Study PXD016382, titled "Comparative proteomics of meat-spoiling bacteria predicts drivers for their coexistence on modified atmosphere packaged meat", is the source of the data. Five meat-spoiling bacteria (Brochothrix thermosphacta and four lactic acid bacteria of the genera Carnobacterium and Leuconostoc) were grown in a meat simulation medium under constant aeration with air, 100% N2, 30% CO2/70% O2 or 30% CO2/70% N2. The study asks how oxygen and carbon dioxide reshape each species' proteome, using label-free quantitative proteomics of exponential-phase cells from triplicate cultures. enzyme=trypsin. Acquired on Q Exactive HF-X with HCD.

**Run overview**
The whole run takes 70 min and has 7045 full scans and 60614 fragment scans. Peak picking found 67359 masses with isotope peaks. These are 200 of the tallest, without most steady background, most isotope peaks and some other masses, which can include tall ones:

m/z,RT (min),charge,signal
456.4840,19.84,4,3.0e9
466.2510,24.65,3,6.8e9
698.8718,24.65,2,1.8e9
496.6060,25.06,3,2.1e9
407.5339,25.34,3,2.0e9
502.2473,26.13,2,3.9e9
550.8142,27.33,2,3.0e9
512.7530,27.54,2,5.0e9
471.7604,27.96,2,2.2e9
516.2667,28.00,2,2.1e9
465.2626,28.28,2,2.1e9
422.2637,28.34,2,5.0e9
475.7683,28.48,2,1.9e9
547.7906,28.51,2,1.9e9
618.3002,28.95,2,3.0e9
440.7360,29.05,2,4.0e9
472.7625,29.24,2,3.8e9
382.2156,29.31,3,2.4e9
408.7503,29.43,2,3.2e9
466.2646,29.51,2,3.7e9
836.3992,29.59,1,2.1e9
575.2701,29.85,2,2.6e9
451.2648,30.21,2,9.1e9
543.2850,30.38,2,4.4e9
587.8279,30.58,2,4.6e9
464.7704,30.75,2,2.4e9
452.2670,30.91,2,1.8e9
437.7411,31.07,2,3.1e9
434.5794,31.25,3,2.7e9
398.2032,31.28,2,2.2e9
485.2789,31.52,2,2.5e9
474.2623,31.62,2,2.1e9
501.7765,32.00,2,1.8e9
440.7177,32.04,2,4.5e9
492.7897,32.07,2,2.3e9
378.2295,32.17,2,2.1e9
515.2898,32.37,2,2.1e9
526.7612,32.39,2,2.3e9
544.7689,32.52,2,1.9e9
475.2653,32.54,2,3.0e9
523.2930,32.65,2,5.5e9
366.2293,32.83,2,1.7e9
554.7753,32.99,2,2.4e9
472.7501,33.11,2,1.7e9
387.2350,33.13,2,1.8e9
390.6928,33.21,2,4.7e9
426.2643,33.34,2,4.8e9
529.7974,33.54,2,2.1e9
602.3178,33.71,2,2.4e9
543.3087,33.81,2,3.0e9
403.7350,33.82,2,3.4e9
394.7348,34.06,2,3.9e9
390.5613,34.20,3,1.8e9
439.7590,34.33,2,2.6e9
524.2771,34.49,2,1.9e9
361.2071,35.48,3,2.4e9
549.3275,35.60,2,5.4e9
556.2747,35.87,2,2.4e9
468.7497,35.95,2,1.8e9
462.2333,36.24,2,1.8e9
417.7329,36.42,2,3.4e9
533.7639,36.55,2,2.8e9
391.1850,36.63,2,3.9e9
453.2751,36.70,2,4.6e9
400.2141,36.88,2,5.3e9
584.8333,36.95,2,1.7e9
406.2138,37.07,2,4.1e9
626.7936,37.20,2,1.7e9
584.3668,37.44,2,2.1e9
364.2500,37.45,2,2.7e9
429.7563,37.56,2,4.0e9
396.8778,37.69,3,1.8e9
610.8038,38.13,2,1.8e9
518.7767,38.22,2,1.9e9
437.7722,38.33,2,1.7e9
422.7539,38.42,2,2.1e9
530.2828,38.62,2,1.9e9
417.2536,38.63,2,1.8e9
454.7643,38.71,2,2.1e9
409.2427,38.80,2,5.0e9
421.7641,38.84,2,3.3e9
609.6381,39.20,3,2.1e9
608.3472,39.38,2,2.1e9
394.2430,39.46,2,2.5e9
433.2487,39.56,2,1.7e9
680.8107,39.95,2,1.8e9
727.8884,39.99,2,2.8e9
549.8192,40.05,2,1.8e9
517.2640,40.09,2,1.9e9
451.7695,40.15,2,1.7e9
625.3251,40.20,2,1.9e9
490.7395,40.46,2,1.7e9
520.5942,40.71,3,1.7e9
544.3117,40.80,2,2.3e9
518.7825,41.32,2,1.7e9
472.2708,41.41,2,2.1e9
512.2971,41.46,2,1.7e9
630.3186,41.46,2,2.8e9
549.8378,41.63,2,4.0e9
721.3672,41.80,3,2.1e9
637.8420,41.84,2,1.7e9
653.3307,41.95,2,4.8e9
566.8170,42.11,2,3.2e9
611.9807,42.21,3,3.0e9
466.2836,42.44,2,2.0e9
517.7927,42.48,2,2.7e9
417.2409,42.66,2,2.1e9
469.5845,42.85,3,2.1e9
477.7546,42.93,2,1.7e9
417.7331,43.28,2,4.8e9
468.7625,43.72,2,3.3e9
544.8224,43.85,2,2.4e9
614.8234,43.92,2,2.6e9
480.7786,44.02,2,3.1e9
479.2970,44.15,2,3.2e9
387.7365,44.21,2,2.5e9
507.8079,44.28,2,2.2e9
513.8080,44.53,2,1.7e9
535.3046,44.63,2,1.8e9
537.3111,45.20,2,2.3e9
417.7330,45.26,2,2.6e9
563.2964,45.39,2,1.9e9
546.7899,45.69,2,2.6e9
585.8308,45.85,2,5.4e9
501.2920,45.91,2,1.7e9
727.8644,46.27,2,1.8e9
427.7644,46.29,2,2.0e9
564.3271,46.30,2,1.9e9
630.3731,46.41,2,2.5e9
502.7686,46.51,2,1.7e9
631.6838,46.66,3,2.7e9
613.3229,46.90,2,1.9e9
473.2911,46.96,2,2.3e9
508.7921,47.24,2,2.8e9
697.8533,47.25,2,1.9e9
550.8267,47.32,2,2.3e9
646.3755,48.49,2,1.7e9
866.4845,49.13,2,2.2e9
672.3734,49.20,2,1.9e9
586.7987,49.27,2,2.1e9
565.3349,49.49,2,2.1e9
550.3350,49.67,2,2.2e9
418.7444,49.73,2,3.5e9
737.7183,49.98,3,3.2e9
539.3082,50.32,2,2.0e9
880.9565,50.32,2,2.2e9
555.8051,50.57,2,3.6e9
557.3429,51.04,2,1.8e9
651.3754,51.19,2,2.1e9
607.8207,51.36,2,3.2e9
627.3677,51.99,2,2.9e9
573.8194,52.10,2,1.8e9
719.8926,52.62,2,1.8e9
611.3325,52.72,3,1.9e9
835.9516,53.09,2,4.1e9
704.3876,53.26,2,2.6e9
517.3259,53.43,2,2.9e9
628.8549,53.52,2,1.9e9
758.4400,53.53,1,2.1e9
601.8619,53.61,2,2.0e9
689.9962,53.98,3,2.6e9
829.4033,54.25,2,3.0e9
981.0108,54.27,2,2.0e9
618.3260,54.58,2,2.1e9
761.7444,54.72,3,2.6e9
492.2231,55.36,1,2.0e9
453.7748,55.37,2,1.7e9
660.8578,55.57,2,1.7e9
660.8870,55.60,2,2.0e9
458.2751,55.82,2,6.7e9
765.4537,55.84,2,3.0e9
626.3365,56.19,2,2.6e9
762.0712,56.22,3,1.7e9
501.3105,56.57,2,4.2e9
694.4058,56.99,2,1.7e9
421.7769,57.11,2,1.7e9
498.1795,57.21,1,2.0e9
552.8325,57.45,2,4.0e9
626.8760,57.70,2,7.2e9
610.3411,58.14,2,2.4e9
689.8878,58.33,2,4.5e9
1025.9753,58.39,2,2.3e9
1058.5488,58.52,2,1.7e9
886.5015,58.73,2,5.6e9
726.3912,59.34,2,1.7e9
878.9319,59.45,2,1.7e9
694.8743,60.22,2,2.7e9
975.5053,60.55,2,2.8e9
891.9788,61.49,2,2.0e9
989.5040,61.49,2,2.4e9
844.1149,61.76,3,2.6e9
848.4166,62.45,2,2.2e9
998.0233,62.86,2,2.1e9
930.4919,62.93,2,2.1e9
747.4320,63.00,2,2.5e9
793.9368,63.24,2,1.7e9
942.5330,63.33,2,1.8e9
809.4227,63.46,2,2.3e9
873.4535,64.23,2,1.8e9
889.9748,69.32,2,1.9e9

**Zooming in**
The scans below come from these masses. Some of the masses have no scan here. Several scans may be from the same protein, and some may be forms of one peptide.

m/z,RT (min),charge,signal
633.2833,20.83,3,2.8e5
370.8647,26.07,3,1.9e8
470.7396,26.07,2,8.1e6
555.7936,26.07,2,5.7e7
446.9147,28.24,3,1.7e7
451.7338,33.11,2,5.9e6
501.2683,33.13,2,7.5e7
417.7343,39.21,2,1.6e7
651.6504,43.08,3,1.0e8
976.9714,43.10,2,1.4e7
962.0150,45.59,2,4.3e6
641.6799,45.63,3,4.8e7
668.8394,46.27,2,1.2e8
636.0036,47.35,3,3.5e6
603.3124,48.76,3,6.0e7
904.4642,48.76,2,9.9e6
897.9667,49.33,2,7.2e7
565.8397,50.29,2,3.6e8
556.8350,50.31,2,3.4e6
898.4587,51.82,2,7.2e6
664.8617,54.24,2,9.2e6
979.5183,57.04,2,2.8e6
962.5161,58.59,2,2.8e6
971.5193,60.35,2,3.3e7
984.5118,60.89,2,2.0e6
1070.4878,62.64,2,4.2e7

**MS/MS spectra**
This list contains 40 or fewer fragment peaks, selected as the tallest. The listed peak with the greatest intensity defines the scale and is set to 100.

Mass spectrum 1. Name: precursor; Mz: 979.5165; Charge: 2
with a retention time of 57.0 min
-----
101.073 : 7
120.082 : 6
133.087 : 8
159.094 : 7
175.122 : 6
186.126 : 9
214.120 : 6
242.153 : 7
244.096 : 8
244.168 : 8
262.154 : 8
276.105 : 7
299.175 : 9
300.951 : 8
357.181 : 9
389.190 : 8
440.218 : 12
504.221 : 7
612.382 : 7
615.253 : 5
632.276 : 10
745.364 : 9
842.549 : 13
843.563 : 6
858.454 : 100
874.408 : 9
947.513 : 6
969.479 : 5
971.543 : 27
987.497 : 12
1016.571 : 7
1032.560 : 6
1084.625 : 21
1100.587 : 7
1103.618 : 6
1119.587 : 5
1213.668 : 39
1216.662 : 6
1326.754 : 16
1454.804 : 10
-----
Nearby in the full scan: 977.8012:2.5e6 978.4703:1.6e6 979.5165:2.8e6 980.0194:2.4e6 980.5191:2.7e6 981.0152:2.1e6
ID: N(+0.98)GALM(+15.99)QIELLPNSANISR
Confidence: 95%
Protein: Histidine phosphatase family protein (C122C_0215, A0A9Q3XSQ4)
Ion assignments:
ion	m/z
imm Q	101.073
y1	175.122
internal QI	242.153
b3	244.096
y2	262.154
internal M(+15.99)Q	276.105
internal ANI	299.175
b4	357.181
internal LM(+15.99)Q	389.190
b5-64	440.218
b5	504.221
b6-17	615.253
b6	632.276
b7	745.364
y8	858.454
b8	874.408
precursor-64^2	947.513
b9-18	969.479
y9	971.543
b9	987.497
y10	1084.625
b10	1100.587
y11	1213.668
y12	1326.754
y13	1454.804

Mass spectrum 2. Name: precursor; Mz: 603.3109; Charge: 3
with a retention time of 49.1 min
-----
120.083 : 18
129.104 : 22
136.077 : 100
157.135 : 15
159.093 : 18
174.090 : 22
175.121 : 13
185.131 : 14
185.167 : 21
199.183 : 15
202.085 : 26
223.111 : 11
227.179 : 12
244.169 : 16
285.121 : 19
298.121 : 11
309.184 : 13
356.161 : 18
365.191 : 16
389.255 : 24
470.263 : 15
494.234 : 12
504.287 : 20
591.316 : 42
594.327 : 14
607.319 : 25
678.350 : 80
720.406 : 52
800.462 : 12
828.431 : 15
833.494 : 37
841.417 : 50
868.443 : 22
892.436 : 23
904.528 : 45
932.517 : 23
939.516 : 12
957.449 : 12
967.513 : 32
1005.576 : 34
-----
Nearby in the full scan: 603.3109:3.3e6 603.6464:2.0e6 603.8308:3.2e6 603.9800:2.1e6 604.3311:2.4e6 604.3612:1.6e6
ID: LANIHFDGVYSSDLTR
Confidence: 99%
Protein: Histidine phosphatase family protein (C122C_0215, A0A9Q3XSQ4)
Ion assignments:
ion	m/z
imm F	120.083
imm Y	136.077
a2	157.135
y1	175.121
b2	185.131
y3	389.255
y4	504.287
y5	591.316
y6	678.350
y7	841.417
b8	868.443
a9	939.516
b9	967.513
Another precursor seems to contribute: NSTAIILEMSK [z=2] - b2 202.085, y3 365.191, y4 494.234, y5 607.319, y6 720.406, y7 833.494, y8 904.528, y9 1005.576

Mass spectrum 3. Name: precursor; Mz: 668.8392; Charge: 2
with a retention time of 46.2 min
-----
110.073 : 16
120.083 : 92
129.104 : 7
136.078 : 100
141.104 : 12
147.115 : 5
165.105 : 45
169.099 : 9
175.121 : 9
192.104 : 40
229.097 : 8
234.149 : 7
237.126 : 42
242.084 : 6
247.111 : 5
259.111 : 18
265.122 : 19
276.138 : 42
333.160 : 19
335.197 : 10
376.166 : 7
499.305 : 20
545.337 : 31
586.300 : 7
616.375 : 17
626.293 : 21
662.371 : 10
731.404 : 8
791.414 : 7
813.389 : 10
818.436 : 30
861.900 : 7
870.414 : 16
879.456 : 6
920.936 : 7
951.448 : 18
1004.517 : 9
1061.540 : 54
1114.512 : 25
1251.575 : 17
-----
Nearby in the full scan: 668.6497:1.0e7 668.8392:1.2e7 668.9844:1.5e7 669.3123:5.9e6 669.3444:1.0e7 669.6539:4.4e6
ID: FQGWSDAPLTSK
Confidence: 99%
Protein: Histidine phosphatase family protein (C122C_0215, A0A9Q3XSQ4)
Ion assignments:
ion	m/z
imm F	120.083
y1-18	129.104
internal AP-28	141.104
y1	147.115
internal AP	169.099
y2	234.149
b2-17	259.111
b2	276.138
b3	333.160
y3	335.197
y5	545.337
y11-18^2	586.300
y6	616.375
y7	731.404
y8	818.436
y9	1004.517
y10	1061.540

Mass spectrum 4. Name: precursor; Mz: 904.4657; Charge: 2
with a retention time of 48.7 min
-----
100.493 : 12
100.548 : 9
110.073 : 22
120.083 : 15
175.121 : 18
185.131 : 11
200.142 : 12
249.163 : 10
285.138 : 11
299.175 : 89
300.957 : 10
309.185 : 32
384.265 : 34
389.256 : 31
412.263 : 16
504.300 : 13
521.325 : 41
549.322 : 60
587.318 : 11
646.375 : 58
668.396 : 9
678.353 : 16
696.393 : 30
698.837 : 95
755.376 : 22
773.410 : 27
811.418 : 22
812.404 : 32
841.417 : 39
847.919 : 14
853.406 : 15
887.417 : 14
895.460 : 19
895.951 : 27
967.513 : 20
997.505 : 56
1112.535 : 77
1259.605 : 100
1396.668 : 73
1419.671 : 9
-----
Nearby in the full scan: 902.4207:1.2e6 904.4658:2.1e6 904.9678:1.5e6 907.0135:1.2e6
The same neutral mass as scan 2, at another charge and at about the same time. The peaks in common include scan 2's b2, b9, y1, y3, y6 and y7.
ID: LANIHFDGVYSSDLTR
Confidence: 99%
Protein: Histidine phosphatase family protein (C122C_0215, A0A9Q3XSQ4)
Ion assignments:
ion	m/z
imm H	110.073
imm F	120.083
y1	175.121
b2	185.131
internal HF	285.138
b3	299.175
a4	384.265
y3	389.256
b4	412.263
a5	521.325
b5	549.322
a6	668.396
y6	678.353
b6	696.393
y12^2	698.837
y13^2	755.376
b7	811.418
y14^2	812.404
y7	841.417
y15^2	847.919
precursor-18^2	895.460
precursor-17^2	895.951
b9	967.513
y9	997.505
y10	1112.535
y11	1259.605
y12	1396.668
b13	1419.671

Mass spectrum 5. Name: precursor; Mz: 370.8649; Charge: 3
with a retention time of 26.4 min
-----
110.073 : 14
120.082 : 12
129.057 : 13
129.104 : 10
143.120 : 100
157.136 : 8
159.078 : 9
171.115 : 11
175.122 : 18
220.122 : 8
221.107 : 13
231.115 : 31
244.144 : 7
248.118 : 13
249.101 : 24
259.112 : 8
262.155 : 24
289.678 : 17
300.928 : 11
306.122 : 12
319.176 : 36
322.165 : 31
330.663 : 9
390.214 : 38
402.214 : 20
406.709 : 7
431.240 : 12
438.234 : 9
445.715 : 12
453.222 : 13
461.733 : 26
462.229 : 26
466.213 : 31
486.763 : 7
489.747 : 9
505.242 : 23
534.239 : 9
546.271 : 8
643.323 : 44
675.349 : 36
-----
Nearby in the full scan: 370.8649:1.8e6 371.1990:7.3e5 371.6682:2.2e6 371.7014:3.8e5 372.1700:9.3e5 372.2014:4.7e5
ID: GIQHGLDAGSR
Confidence: 99%
Protein: Histidine phosphatase family protein (C122C_0215, A0A9Q3XSQ4)
Ion assignments:
ion	m/z
imm H	110.073
a2	143.120
b2	171.115
y1	175.122
y2-18	244.144
y2	262.155
y3	319.176
y4	390.214
y8^2	406.709
y9-18^2	461.733
y9-17^2	462.229
y5	505.242
y7	675.349

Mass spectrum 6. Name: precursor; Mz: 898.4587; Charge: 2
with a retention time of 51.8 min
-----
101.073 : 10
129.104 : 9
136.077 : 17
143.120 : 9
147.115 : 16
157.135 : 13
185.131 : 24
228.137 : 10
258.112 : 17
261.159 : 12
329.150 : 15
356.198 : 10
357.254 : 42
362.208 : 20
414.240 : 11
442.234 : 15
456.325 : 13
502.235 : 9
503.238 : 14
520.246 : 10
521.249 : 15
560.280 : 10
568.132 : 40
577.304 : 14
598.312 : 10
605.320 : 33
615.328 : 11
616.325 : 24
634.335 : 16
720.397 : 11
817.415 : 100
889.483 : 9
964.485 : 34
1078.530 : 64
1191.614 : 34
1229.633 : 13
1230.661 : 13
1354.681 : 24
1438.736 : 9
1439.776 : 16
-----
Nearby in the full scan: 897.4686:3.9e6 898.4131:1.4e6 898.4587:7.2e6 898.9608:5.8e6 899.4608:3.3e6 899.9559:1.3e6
ID: LAEGAYINFPN(+0.98)GSVTGGK
Confidence: 90%
Protein: PTS system, mannose-specific IID component (C122C_1461, A0ABP2B9M2)
Ion assignments:
ion	m/z
y1-18	129.104
imm Y	136.077
y1	147.115
a2	157.135
b2	185.131
internal IN	228.137
internal AEG	258.112
y3	261.159
internal AEGA	329.150
y4	362.208
a5	414.240
b5	442.234
y9	817.415
y10	964.485
y11	1078.530
y12	1191.614
y13	1354.681

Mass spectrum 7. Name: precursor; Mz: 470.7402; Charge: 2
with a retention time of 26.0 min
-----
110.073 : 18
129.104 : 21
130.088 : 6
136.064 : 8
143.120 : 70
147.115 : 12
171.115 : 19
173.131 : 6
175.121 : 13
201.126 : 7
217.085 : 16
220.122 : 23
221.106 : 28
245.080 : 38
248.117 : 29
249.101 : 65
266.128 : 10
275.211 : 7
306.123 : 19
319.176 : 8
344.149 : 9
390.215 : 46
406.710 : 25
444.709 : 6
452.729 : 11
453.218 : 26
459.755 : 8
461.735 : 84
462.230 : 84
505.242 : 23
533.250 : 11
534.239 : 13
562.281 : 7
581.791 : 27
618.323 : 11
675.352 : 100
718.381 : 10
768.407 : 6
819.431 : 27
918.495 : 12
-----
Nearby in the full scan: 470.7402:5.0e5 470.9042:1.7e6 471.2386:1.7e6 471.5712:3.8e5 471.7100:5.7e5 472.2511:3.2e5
Compared with scan 5, the neutral mass is about 170.11 Da lighter. The two peak together, so the shorter may have broken off the longer in the ion source. The peaks in common include scan 5's y1, y3, y4, y5, y7 and y8^2.
ID: QHGLDAGSR
Confidence: 99%
Protein: Histidine phosphatase family protein (C122C_0215, A0A9Q3XSQ4)
Ion assignments:
ion	m/z
imm H	110.073
internal GL-28	143.120
internal GL	171.115
y1	175.121
b2-18	248.117
b2-17	249.101
b2	266.128
b3-17	306.123
y3	319.176
y4	390.215
y8^2	406.710
precursor-18^2	461.735
precursor-17^2	462.230
y5	505.242
b5-18	533.250
b5-17	534.239
y6	618.323
y7	675.352

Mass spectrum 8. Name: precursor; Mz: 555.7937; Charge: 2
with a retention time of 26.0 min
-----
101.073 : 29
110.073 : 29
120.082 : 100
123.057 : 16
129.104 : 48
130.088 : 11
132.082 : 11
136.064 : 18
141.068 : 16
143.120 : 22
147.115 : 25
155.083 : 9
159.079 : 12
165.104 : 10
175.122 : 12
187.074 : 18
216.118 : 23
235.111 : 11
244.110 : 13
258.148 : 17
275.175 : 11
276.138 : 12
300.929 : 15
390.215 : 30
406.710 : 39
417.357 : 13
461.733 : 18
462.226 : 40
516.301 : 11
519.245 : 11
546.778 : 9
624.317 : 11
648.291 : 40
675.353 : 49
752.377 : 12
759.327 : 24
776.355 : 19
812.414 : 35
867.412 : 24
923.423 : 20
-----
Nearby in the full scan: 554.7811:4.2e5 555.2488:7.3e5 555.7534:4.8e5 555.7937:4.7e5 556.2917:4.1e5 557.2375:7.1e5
Same neutral mass as scan 5, in a different charge state and at about the same time. The peaks in common include that scan's y1, y4, y7 and y8^2.
ID: GIQHGLDAGSR
Confidence: 90%
Protein: Histidine phosphatase family protein (C122C_0215, A0A9Q3XSQ4)
Ion assignments:
ion	m/z
imm Q	101.073
imm H	110.073
a2	143.120
y1	175.122
y4	390.215
y8^2	406.710
y9-18^2	461.733
y9-17^2	462.226
y7	675.353
y8	812.414

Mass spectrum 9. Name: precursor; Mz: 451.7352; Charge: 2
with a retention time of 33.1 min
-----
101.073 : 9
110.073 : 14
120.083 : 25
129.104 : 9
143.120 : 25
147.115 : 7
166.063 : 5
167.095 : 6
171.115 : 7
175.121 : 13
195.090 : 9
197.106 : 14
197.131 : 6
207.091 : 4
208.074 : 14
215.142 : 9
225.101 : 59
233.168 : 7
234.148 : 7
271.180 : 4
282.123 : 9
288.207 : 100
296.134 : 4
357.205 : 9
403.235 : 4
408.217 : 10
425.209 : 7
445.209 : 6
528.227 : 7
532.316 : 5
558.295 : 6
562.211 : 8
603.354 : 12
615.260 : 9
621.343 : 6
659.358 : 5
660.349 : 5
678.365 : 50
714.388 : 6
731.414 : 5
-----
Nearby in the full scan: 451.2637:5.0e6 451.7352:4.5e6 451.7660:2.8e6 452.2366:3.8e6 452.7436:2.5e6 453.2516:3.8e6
ID: SHGFADIR
Confidence: 99%
Protein: Histidine phosphatase family protein (C122C_0215, A0A9Q3XSQ4)
Ion assignments:
ion	m/z
imm H	110.073
imm F	120.083
internal HG-28	167.095
y1	175.121
internal HG	195.090
a2	197.106
b2-18	207.091
b2	225.101
y2-17	271.180
b3	282.123
y2	288.207
y3	403.235
y7^2	408.217
b6	615.260
y5	621.343
y6-18	660.349
y6	678.365

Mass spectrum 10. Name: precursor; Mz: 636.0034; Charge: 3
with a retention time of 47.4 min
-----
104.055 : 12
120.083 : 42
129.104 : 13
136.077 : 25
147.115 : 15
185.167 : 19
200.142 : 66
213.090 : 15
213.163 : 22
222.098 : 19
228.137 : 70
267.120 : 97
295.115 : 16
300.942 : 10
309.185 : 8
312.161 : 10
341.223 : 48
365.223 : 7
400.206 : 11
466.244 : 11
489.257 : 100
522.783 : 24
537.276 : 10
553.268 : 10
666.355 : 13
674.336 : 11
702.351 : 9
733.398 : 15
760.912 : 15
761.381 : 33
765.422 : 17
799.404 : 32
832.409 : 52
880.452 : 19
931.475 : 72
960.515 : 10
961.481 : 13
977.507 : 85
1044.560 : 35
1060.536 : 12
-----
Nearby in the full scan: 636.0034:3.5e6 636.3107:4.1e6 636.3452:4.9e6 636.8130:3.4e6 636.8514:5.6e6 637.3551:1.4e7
ID: KLAEGAYINFPN(-17.03)GSVTGGK
Confidence: 35%
Protein: PTS system, mannose-specific IID component (C122C_1461, A0ABP2B9M2), if the peptide is right
Ion assignments:
ion	m/z
imm F	120.083
y1-18	129.104
imm Y	136.077
y1	147.115
y9^2	400.206
y8	702.351
b7	733.398
y9	799.404
b18^2	880.452

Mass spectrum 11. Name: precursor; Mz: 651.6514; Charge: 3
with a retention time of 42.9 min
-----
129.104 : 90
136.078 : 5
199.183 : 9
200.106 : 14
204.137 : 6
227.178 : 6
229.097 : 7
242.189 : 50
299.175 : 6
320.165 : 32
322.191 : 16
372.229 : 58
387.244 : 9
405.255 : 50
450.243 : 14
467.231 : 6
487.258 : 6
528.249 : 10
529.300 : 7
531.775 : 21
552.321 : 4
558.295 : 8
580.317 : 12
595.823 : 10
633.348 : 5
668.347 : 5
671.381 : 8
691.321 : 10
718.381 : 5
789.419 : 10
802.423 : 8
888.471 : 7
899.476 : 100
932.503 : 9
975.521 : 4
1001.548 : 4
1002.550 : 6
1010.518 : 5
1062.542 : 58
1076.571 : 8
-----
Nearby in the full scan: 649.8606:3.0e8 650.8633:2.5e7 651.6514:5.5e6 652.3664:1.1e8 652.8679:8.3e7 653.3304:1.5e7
ID: NNTSNSPVEPHELPDFR
Confidence: 90%
Protein: Histidine phosphatase family protein (C122C_0215, A0A9Q3XSQ4)
Ion assignments:
ion	m/z
b2	229.097
y2	322.191
y11^2	668.347
y8	1010.518

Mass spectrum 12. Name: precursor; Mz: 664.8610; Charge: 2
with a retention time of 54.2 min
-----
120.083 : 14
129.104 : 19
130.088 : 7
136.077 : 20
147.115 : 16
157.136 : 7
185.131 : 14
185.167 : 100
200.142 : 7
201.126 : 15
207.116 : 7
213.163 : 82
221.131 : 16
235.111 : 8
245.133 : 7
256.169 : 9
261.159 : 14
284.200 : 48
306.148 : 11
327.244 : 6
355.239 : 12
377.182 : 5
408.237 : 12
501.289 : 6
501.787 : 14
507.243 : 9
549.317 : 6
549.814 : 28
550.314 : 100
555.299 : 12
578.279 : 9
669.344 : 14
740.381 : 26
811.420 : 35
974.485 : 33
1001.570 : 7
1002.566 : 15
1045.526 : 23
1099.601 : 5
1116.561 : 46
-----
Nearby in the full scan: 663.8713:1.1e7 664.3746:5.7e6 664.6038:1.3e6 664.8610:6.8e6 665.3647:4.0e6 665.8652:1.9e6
ID: VLAAYAANFFNK
Confidence: 99%
Protein: Aquaporin (C122C_1028, A0A9Q3XSV2)
Ion assignments:
ion	m/z
imm F	120.083
y1-18	129.104
y1-17	130.088
imm Y	136.077
y1	147.115
internal LA-28	157.136
internal LA	185.131
a2	185.167
internal AY-28	207.116
b2	213.163
internal AY	235.111
internal LAA	256.169
y2	261.159
b3	284.200
internal AAY	306.148
a4	327.244
b4	355.239
y4	555.299
y5	669.344
y6	740.381
y7	811.420
y8	974.485
y9	1045.526
y10	1116.561

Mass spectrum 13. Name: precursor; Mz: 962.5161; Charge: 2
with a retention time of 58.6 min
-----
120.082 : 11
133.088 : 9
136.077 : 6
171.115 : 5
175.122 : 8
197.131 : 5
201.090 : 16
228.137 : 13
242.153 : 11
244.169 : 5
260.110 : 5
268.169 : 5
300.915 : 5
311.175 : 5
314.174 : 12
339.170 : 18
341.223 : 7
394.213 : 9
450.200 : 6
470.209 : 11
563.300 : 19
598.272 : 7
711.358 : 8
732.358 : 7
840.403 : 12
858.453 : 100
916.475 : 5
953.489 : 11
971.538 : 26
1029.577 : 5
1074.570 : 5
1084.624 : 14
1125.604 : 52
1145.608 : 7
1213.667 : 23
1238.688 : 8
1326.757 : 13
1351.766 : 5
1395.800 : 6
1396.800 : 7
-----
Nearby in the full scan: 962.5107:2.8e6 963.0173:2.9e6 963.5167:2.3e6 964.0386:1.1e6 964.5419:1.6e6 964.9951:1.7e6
ID: N(-17.03)GALMQIELLPNSANISR
Confidence: 35%
Protein: Histidine phosphatase family protein (C122C_0215, A0A9Q3XSQ4), if the peptide is right
Ion assignments:
ion	m/z
y1	175.122
internal NI	228.137
internal QI	242.153
internal MQ	260.110
a4	311.175
b4	339.170
b5	470.209
b6	598.272
b7	711.358
b8	840.403
y8	858.453
b9	953.489
y9	971.538
y10	1084.624
b11-18	1145.608
y11	1213.667
y12	1326.757

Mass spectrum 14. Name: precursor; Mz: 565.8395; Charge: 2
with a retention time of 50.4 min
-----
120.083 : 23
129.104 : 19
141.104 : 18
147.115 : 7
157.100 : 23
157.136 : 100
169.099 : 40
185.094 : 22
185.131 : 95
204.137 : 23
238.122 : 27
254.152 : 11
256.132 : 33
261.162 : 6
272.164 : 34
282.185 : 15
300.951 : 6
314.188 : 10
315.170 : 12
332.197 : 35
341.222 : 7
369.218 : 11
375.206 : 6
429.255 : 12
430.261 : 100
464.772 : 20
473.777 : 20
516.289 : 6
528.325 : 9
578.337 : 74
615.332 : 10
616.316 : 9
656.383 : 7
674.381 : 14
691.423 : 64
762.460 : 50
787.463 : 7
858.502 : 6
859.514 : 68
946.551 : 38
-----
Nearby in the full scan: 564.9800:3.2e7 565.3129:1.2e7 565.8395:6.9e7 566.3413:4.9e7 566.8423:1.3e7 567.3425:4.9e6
ID: ALSPAIFVQGK
Confidence: 99%
Protein: Aquaporin (C122C_1028, A0A9Q3XSV2)
Ion assignments:
ion	m/z
imm F	120.083
y1-18	129.104
internal PA-28	141.104
y1	147.115
internal SP-28	157.100
a2	157.136
internal PA	169.099
internal SP	185.094
b2	185.131
y2	204.137
internal SPA-18	238.122
b3-18	254.152
internal SPA	256.132
internal IF	261.162
b3	272.164
internal PAI	282.185
y3-18	314.188
y3-17	315.170
y3	332.197
a4	341.222
b4	369.218
internal FVQ	375.206
internal PAIF	429.255
y8^2	430.261
y9-18^2	464.772
y9^2	473.777
internal PAIFV	528.325
y5	578.337
internal PAIFVQ	656.383
y6	691.423
y7	762.460
y8	859.514
y9	946.551

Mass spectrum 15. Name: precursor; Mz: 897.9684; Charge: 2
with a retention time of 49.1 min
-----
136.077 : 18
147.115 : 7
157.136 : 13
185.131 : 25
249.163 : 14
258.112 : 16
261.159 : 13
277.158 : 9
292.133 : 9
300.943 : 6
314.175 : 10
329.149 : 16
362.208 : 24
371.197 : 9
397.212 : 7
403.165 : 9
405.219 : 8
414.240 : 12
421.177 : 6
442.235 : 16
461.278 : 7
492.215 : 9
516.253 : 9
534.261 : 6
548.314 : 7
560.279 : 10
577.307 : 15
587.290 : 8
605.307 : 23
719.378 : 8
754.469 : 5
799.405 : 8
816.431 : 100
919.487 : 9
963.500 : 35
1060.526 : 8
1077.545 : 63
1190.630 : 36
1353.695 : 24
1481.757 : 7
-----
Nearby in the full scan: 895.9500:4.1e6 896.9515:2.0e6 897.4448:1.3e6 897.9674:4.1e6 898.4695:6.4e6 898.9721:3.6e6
Against scan 6, the neutral mass is about 0.98 Da lighter. Shared peaks include scan 6's b2, b5, y1, y3 and y4. Moved by the same mass: scan 6's y9 to 816.431, y10 to 963.500, y11 to 1077.545, y12 to 1190.630, y13 to 1353.695.
ID: LAEGAYINFPNGSVTGGK
Confidence: 99%
Protein: PTS system, mannose-specific IID component (C122C_1461, A0ABP2B9M2)
Ion assignments:
ion	m/z
imm Y	136.077
y1	147.115
a2	157.136
b2	185.131
internal YI-28	249.163
internal AEG	258.112
y3	261.159
internal YI	277.158
internal GAY	292.133
b3	314.175
internal AEGA	329.149
y4	362.208
b4	371.197
internal GAYI	405.219
a5	414.240
internal EGAY	421.177
b5	442.235
y5	461.278
y6	548.314
b6-18	587.290
y8	719.378
y9-17	799.405
y9	816.431
y10	963.500
y11-17	1060.526
y11	1077.545
y12	1190.630
y13	1353.695
y15	1481.757

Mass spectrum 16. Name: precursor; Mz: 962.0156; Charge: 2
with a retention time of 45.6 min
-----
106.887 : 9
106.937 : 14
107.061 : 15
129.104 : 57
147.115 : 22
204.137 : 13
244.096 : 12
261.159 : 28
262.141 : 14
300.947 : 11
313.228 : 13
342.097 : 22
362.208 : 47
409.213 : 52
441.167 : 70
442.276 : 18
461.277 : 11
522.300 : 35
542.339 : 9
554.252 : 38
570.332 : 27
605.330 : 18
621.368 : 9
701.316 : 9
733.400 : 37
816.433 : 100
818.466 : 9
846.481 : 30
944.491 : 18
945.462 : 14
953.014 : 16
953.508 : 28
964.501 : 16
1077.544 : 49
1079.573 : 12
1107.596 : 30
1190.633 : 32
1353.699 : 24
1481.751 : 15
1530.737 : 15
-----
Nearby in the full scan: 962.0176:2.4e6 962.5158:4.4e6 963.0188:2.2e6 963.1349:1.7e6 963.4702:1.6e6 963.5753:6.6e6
Compared with scan 15, the neutral mass is about 128.09 Da heavier. Shared peaks include that scan's y3, y4, y5, y9, y11, y12, y13 and y15. Moved by the same mass: that scan's b2 to 313.228 (b3 here), b3 to 442.276 (b4 here), b5 to 570.332 (b6 here).
ID: KLAEGAYINFPNGSVTGGK
Confidence: 99%
Protein: PTS system, mannose-specific IID component (C122C_1461, A0ABP2B9M2)
Ion assignments:
ion	m/z
y1-18	129.104
y1	147.115
y2	204.137
y3	261.159
b3	313.228
y4	362.208
b4	442.276
y5	461.277
a6	542.339
b6	570.332
y7	605.330
b7	733.400
y9	816.433
b8	846.481
precursor-18^2	953.014
precursor-17^2	953.508
y11	1077.544
b10	1107.596
y12	1190.633
y13	1353.699
y15	1481.751

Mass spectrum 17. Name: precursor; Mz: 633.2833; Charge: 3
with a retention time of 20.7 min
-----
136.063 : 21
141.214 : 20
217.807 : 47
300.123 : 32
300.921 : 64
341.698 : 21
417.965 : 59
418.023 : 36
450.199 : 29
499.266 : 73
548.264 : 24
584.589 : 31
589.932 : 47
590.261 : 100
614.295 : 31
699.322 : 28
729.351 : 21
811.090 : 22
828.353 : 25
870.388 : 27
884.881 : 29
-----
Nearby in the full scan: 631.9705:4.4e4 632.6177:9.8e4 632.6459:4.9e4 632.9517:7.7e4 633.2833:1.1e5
ID: not identified

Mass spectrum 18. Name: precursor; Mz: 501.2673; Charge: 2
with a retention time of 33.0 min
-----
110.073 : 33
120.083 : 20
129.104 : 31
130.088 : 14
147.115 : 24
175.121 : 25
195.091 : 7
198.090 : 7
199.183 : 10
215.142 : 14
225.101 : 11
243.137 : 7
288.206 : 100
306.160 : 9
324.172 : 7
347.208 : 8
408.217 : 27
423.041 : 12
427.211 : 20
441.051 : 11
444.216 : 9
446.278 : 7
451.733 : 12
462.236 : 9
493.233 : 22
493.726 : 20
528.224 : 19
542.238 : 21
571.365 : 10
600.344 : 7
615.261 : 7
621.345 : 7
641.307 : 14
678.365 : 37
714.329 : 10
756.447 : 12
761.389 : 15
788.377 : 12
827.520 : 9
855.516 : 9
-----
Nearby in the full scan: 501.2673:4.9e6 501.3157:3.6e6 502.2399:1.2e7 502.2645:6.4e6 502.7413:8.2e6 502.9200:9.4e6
Relative to scan 9, the neutral mass is about 99.06 Da heavier. The two peak together, so the shorter may have broken off the longer in the ion source. Shared peaks include that scan's y1, y2, y5, y6 and y7^2. Moved by the same mass: that scan's b2 to 324.172 (b3 here), b6 to 714.329 (b7 here).
ID: VSHGFADIR
Confidence: 99%
Protein: Histidine phosphatase family protein (C122C_0215, A0A9Q3XSQ4)
Ion assignments:
ion	m/z
imm H	110.073
imm F	120.083
y1	175.121
internal HG	195.091
internal SH	225.101
y2	288.206
b3-18	306.160
b3	324.172
y7^2	408.217
y8^2	451.733
y5	621.345
y6	678.365
b7	714.329

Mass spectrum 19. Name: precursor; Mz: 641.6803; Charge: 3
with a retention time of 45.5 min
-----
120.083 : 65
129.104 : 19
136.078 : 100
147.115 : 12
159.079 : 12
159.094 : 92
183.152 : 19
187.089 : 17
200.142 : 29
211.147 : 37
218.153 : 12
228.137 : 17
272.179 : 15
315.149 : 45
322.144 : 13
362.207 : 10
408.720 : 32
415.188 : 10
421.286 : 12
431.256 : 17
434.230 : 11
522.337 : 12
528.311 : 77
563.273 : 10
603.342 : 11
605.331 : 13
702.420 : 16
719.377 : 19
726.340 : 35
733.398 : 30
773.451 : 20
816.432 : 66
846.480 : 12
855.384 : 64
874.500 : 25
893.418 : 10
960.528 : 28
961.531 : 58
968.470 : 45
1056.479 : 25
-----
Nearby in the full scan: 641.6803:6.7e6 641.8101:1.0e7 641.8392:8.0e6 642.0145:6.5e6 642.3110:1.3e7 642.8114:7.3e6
Same neutral mass as scan 16, at another charge and at about the same time. Shared peaks include scan 16's b7, b8, y1, y4, y7 and y9.
ID: KLAEGAYINFPNGSVTGGK
Confidence: 90%
Protein: PTS system, mannose-specific IID component (C122C_1461, A0ABP2B9M2)
Ion assignments:
ion	m/z
imm F	120.083
y1-18	129.104
imm Y	136.078
y1	147.115
y4	362.207
y9^2	408.720
y7	605.331
y8	719.377
b7	733.398
y9	816.432
b8	846.480
b9	960.528
Another precursor seems to contribute: TGYSTAVDVLEK [z=2] - b2 159.079, b3 322.144, y5 603.342, y7 773.451, y8 874.500, y9 961.531

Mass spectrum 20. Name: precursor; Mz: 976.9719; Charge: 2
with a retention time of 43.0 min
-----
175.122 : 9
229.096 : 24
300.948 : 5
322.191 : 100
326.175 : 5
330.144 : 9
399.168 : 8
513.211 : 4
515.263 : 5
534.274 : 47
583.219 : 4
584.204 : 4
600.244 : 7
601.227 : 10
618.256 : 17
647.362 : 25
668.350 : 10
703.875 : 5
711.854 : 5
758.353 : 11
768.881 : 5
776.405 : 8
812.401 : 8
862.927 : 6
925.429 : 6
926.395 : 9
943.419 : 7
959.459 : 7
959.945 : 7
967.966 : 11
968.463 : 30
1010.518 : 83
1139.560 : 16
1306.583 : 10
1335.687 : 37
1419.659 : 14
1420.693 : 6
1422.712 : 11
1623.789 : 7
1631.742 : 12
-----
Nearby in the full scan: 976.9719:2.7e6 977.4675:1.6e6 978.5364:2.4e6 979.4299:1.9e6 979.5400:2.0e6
The same neutral mass as scan 11, at another charge and at about the same time. Recurring here: that scan's b2, y2, y8 and y11^2.
ID: NNTSNSPVEPHELPDFR
Confidence: 99%
Protein: Histidine phosphatase family protein (C122C_0215, A0A9Q3XSQ4)
Ion assignments:
ion	m/z
y1	175.122
b2	229.096
y2	322.191
internal PVE	326.175
b3	330.144
b4-18	399.168
b5-18	513.211
y4	534.274
b6-18	600.244
b6-17	601.227
b6	618.256
y5	647.362
y11^2	668.350
y12^2	711.854
y13^2	768.881
y6	776.405
y14^2	812.401
y15^2	862.927
b9-17	926.395
b9	943.419
precursor-18^2	967.966
precursor-17^2	968.463
y8	1010.518
y9	1139.560
b12	1306.583
y11	1335.687
b13	1419.659
y12	1422.712
y14	1623.789
b15	1631.742

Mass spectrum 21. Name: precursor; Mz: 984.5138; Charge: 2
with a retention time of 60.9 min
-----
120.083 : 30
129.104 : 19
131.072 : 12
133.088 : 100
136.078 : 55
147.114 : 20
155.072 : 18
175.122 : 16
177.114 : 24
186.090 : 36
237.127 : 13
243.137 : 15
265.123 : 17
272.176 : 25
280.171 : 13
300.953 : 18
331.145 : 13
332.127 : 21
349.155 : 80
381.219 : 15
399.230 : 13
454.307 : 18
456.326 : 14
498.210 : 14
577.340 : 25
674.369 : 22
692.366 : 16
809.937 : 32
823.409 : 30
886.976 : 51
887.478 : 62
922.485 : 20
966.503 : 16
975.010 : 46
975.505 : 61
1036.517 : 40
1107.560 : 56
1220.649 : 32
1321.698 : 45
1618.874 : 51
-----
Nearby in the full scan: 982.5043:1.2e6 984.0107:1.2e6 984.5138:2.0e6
ID: unknown

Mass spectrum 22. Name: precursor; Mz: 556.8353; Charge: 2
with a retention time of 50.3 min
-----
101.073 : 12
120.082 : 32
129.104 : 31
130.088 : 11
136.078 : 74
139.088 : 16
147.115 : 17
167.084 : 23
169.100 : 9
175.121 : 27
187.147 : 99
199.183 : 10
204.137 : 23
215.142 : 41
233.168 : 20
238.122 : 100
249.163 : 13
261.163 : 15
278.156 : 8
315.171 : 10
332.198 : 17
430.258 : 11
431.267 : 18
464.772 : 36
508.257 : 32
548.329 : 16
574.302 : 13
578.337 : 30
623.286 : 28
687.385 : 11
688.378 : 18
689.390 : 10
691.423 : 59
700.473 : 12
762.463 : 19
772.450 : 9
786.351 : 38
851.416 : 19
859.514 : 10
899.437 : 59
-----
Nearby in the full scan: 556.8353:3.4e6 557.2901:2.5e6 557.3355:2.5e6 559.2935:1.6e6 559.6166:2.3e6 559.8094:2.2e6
Against scan 14, this peptide measures about 18.01 Da lighter. The peaks in common include scan 14's y1, y2, y3, y5, y6, y7, y8 and y8^2. Moved by the same mass, divided by the ion's charge: scan 14's y9^2 to 464.772.
ID: ALS(-18.01)PAIFVQGK
Confidence: 90%
Protein: Aquaporin (C122C_1028, A0A9Q3XSV2)
Ion assignments:
ion	m/z
imm Q	101.073
imm F	120.082
y1-18	129.104
y1-17	130.088
y1	147.115
y2	204.137
internal S(-18.01)PA	238.122
y3-17	315.171
y3	332.198
y8^2	430.258
y4	431.267
y9^2	464.772
y5	578.337
y6	691.423
y7	762.463
y8	859.514

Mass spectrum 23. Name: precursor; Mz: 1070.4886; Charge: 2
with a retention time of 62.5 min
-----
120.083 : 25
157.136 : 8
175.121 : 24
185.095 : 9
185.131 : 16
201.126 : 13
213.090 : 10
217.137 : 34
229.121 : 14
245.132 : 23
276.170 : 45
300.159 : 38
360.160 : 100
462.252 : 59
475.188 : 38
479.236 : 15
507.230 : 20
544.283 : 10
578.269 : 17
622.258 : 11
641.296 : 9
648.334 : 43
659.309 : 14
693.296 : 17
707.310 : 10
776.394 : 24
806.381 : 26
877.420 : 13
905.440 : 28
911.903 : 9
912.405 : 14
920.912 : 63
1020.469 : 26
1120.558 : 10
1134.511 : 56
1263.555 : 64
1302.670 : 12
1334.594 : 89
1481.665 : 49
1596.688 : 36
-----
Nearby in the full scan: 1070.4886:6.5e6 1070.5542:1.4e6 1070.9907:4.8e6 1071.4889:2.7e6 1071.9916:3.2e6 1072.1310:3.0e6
ID: LADPFDFAENDEQWWTR
Confidence: 99%
Protein: Histidine phosphatase family protein (C122C_0215, A0A9Q3XSQ4)
Ion assignments:
ion	m/z
imm F	120.083
a2	157.136
y1	175.121
internal DP-28	185.095
b2	185.131
internal DP	213.090
internal PF-28	217.137
internal PF	245.132
y2	276.170
b3	300.159
internal DPF	360.160
y3	462.252
internal DPFD	475.188
internal PFDF	507.230
b5	544.283
internal PFDFA	578.269
b6-18	641.296
y4	648.334
b6	659.309
internal PFDFAE	707.310
y5	776.394
b7	806.381
b8	877.420
y6	905.440
y14-18^2	911.903
y14-17^2	912.405
y14^2	920.912
y7	1020.469
y8	1134.511
y9	1263.555
y10	1334.594
y11	1481.665
y12	1596.688

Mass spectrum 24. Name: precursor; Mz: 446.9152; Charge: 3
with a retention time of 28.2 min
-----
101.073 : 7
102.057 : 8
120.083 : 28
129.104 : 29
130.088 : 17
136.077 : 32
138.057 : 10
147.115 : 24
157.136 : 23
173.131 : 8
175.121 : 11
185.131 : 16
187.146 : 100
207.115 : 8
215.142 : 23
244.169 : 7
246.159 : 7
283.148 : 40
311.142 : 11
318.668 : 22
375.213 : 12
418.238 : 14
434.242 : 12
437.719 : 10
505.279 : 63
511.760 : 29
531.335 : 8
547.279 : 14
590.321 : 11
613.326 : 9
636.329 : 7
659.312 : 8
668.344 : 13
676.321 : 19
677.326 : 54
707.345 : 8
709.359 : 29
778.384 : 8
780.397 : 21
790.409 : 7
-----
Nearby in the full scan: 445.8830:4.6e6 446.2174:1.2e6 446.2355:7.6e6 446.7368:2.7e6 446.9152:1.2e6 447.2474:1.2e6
ID: LNRHDLASDAVK
Confidence: 99%
Protein: Histidine phosphatase family protein (C122C_0215, A0A9Q3XSQ4)
Ion assignments:
ion	m/z
y1-18	129.104
y1-17	130.088
y1	147.115
b5^2	318.668
b6^2	375.213
b9^2	511.760
b10^2	547.279
y6	590.321
y11^2	613.326
b5	636.329

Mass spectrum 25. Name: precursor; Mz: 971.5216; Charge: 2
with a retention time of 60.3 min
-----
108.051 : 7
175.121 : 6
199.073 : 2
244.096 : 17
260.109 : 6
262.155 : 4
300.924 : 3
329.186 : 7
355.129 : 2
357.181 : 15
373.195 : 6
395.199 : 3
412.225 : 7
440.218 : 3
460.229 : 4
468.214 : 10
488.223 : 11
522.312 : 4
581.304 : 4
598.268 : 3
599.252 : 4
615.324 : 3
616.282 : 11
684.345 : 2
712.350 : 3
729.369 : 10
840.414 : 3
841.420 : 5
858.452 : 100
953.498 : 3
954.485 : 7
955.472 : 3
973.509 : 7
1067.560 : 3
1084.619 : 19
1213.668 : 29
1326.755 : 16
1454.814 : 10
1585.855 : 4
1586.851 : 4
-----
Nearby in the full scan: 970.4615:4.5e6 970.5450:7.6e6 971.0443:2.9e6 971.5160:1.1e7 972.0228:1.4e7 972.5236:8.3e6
Against scan 1, this peptide measures about 15.99 Da lighter. Shared peaks include scan 1's b4, y1, y2, y8, y10, y11, y12 and y13. Moved by the same mass: scan 1's b5 to 488.223, b6 to 616.282, b7 to 729.369.
ID: N(+0.98)GALMQIELLPNSANISR
Confidence: 90%
Protein: Histidine phosphatase family protein (C122C_0215, A0A9Q3XSQ4)
Ion assignments:
ion	m/z
y1	175.121
b3	244.096
internal MQ	260.109
y2	262.155
a4	329.186
b4	357.181
internal LMQ	373.195
internal LPNS	412.225
a5	460.229
b5	488.223
b6-18	598.268
b6-17	599.252
b6	616.282
b7	729.369
y8-17	841.420
y8	858.452
b10-17	1067.560
y10	1084.619
y11	1213.668
y12	1326.755
y13	1454.814
y14	1585.855
y14+i	1586.851

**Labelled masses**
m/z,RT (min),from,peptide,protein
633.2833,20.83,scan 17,no label,-
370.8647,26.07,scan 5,GIQHGLDAGSR,Histidine phosphatase family protein (A0A9Q3XSQ4)
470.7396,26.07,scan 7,QHGLDAGSR,Histidine phosphatase family protein (A0A9Q3XSQ4)
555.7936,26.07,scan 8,GIQHGLDAGSR,Histidine phosphatase family protein (A0A9Q3XSQ4)
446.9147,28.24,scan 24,LNRHDLASDAVK,Histidine phosphatase family protein (A0A9Q3XSQ4)
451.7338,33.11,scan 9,SHGFADIR,Histidine phosphatase family protein (A0A9Q3XSQ4)
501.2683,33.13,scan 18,VSHGFADIR,Histidine phosphatase family protein (A0A9Q3XSQ4)
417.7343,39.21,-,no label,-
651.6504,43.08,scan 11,NNTSNSPVEPHELPDFR,Histidine phosphatase family protein (A0A9Q3XSQ4)
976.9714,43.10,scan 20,NNTSNSPVEPHELPDFR,Histidine phosphatase family protein (A0A9Q3XSQ4)
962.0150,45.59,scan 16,KLAEGAYINFPNGSVTGGK,"PTS system, mannose-specific IID component (A0ABP2B9M2)"
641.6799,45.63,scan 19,KLAEGAYINFPNGSVTGGK,"PTS system, mannose-specific IID component (A0ABP2B9M2)"
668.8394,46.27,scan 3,FQGWSDAPLTSK,Histidine phosphatase family protein (A0A9Q3XSQ4)
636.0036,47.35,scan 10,KLAEGAYINFPN(-17.03)GSVTGGK (only a guess),"PTS system, mannose-specific IID component (A0ABP2B9M2), if the peptide is right"
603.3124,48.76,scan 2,LANIHFDGVYSSDLTR,Histidine phosphatase family protein (A0A9Q3XSQ4)
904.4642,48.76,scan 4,LANIHFDGVYSSDLTR,Histidine phosphatase family protein (A0A9Q3XSQ4)
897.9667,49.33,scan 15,LAEGAYINFPNGSVTGGK,"PTS system, mannose-specific IID component (A0ABP2B9M2)"
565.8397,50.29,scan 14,ALSPAIFVQGK,Aquaporin (A0A9Q3XSV2)
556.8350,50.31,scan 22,ALS(-18.01)PAIFVQGK,Aquaporin (A0A9Q3XSV2)
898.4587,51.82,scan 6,LAEGAYINFPN(+0.98)GSVTGGK,"PTS system, mannose-specific IID component (A0ABP2B9M2)"
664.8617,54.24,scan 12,VLAAYAANFFNK,Aquaporin (A0A9Q3XSV2)
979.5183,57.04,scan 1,N(+0.98)GALM(+15.99)QIELLPNSANISR,Histidine phosphatase family protein (A0A9Q3XSQ4)
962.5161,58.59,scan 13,N(-17.03)GALMQIELLPNSANISR (only a guess),"Histidine phosphatase family protein (A0A9Q3XSQ4), if the peptide is right"
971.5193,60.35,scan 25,N(+0.98)GALMQIELLPNSANISR,Histidine phosphatase family protein (A0A9Q3XSQ4)
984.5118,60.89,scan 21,no label,-
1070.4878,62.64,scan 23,LADPFDFAENDEQWWTR,Histidine phosphatase family protein (A0A9Q3XSQ4)

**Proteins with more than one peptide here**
- Scans 1, 2, 3, 4, 5, 7, 8, 9, 11, 18, 20, 23, 24 and 25: 10 peptides of Histidine phosphatase family protein (C122C_0215, A0A9Q3XSQ4). These scans cover residues 21-59, 70-86, 134-159 and 184-213 of its 221 residues. Scan 13 may belong here too.
- Scans 6, 15, 16 and 19: 2 peptides of PTS system, mannose-specific IID component (C122C_1461, A0ABP2B9M2). These scans cover residues 213-231 of its 303 residues. Scan 10 may belong here too.
- Scans 12, 14 and 22: 2 peptides of Aquaporin (C122C_1028, A0A9Q3XSV2). These scans cover residues 195-205 and 222-233 of its 239 residues.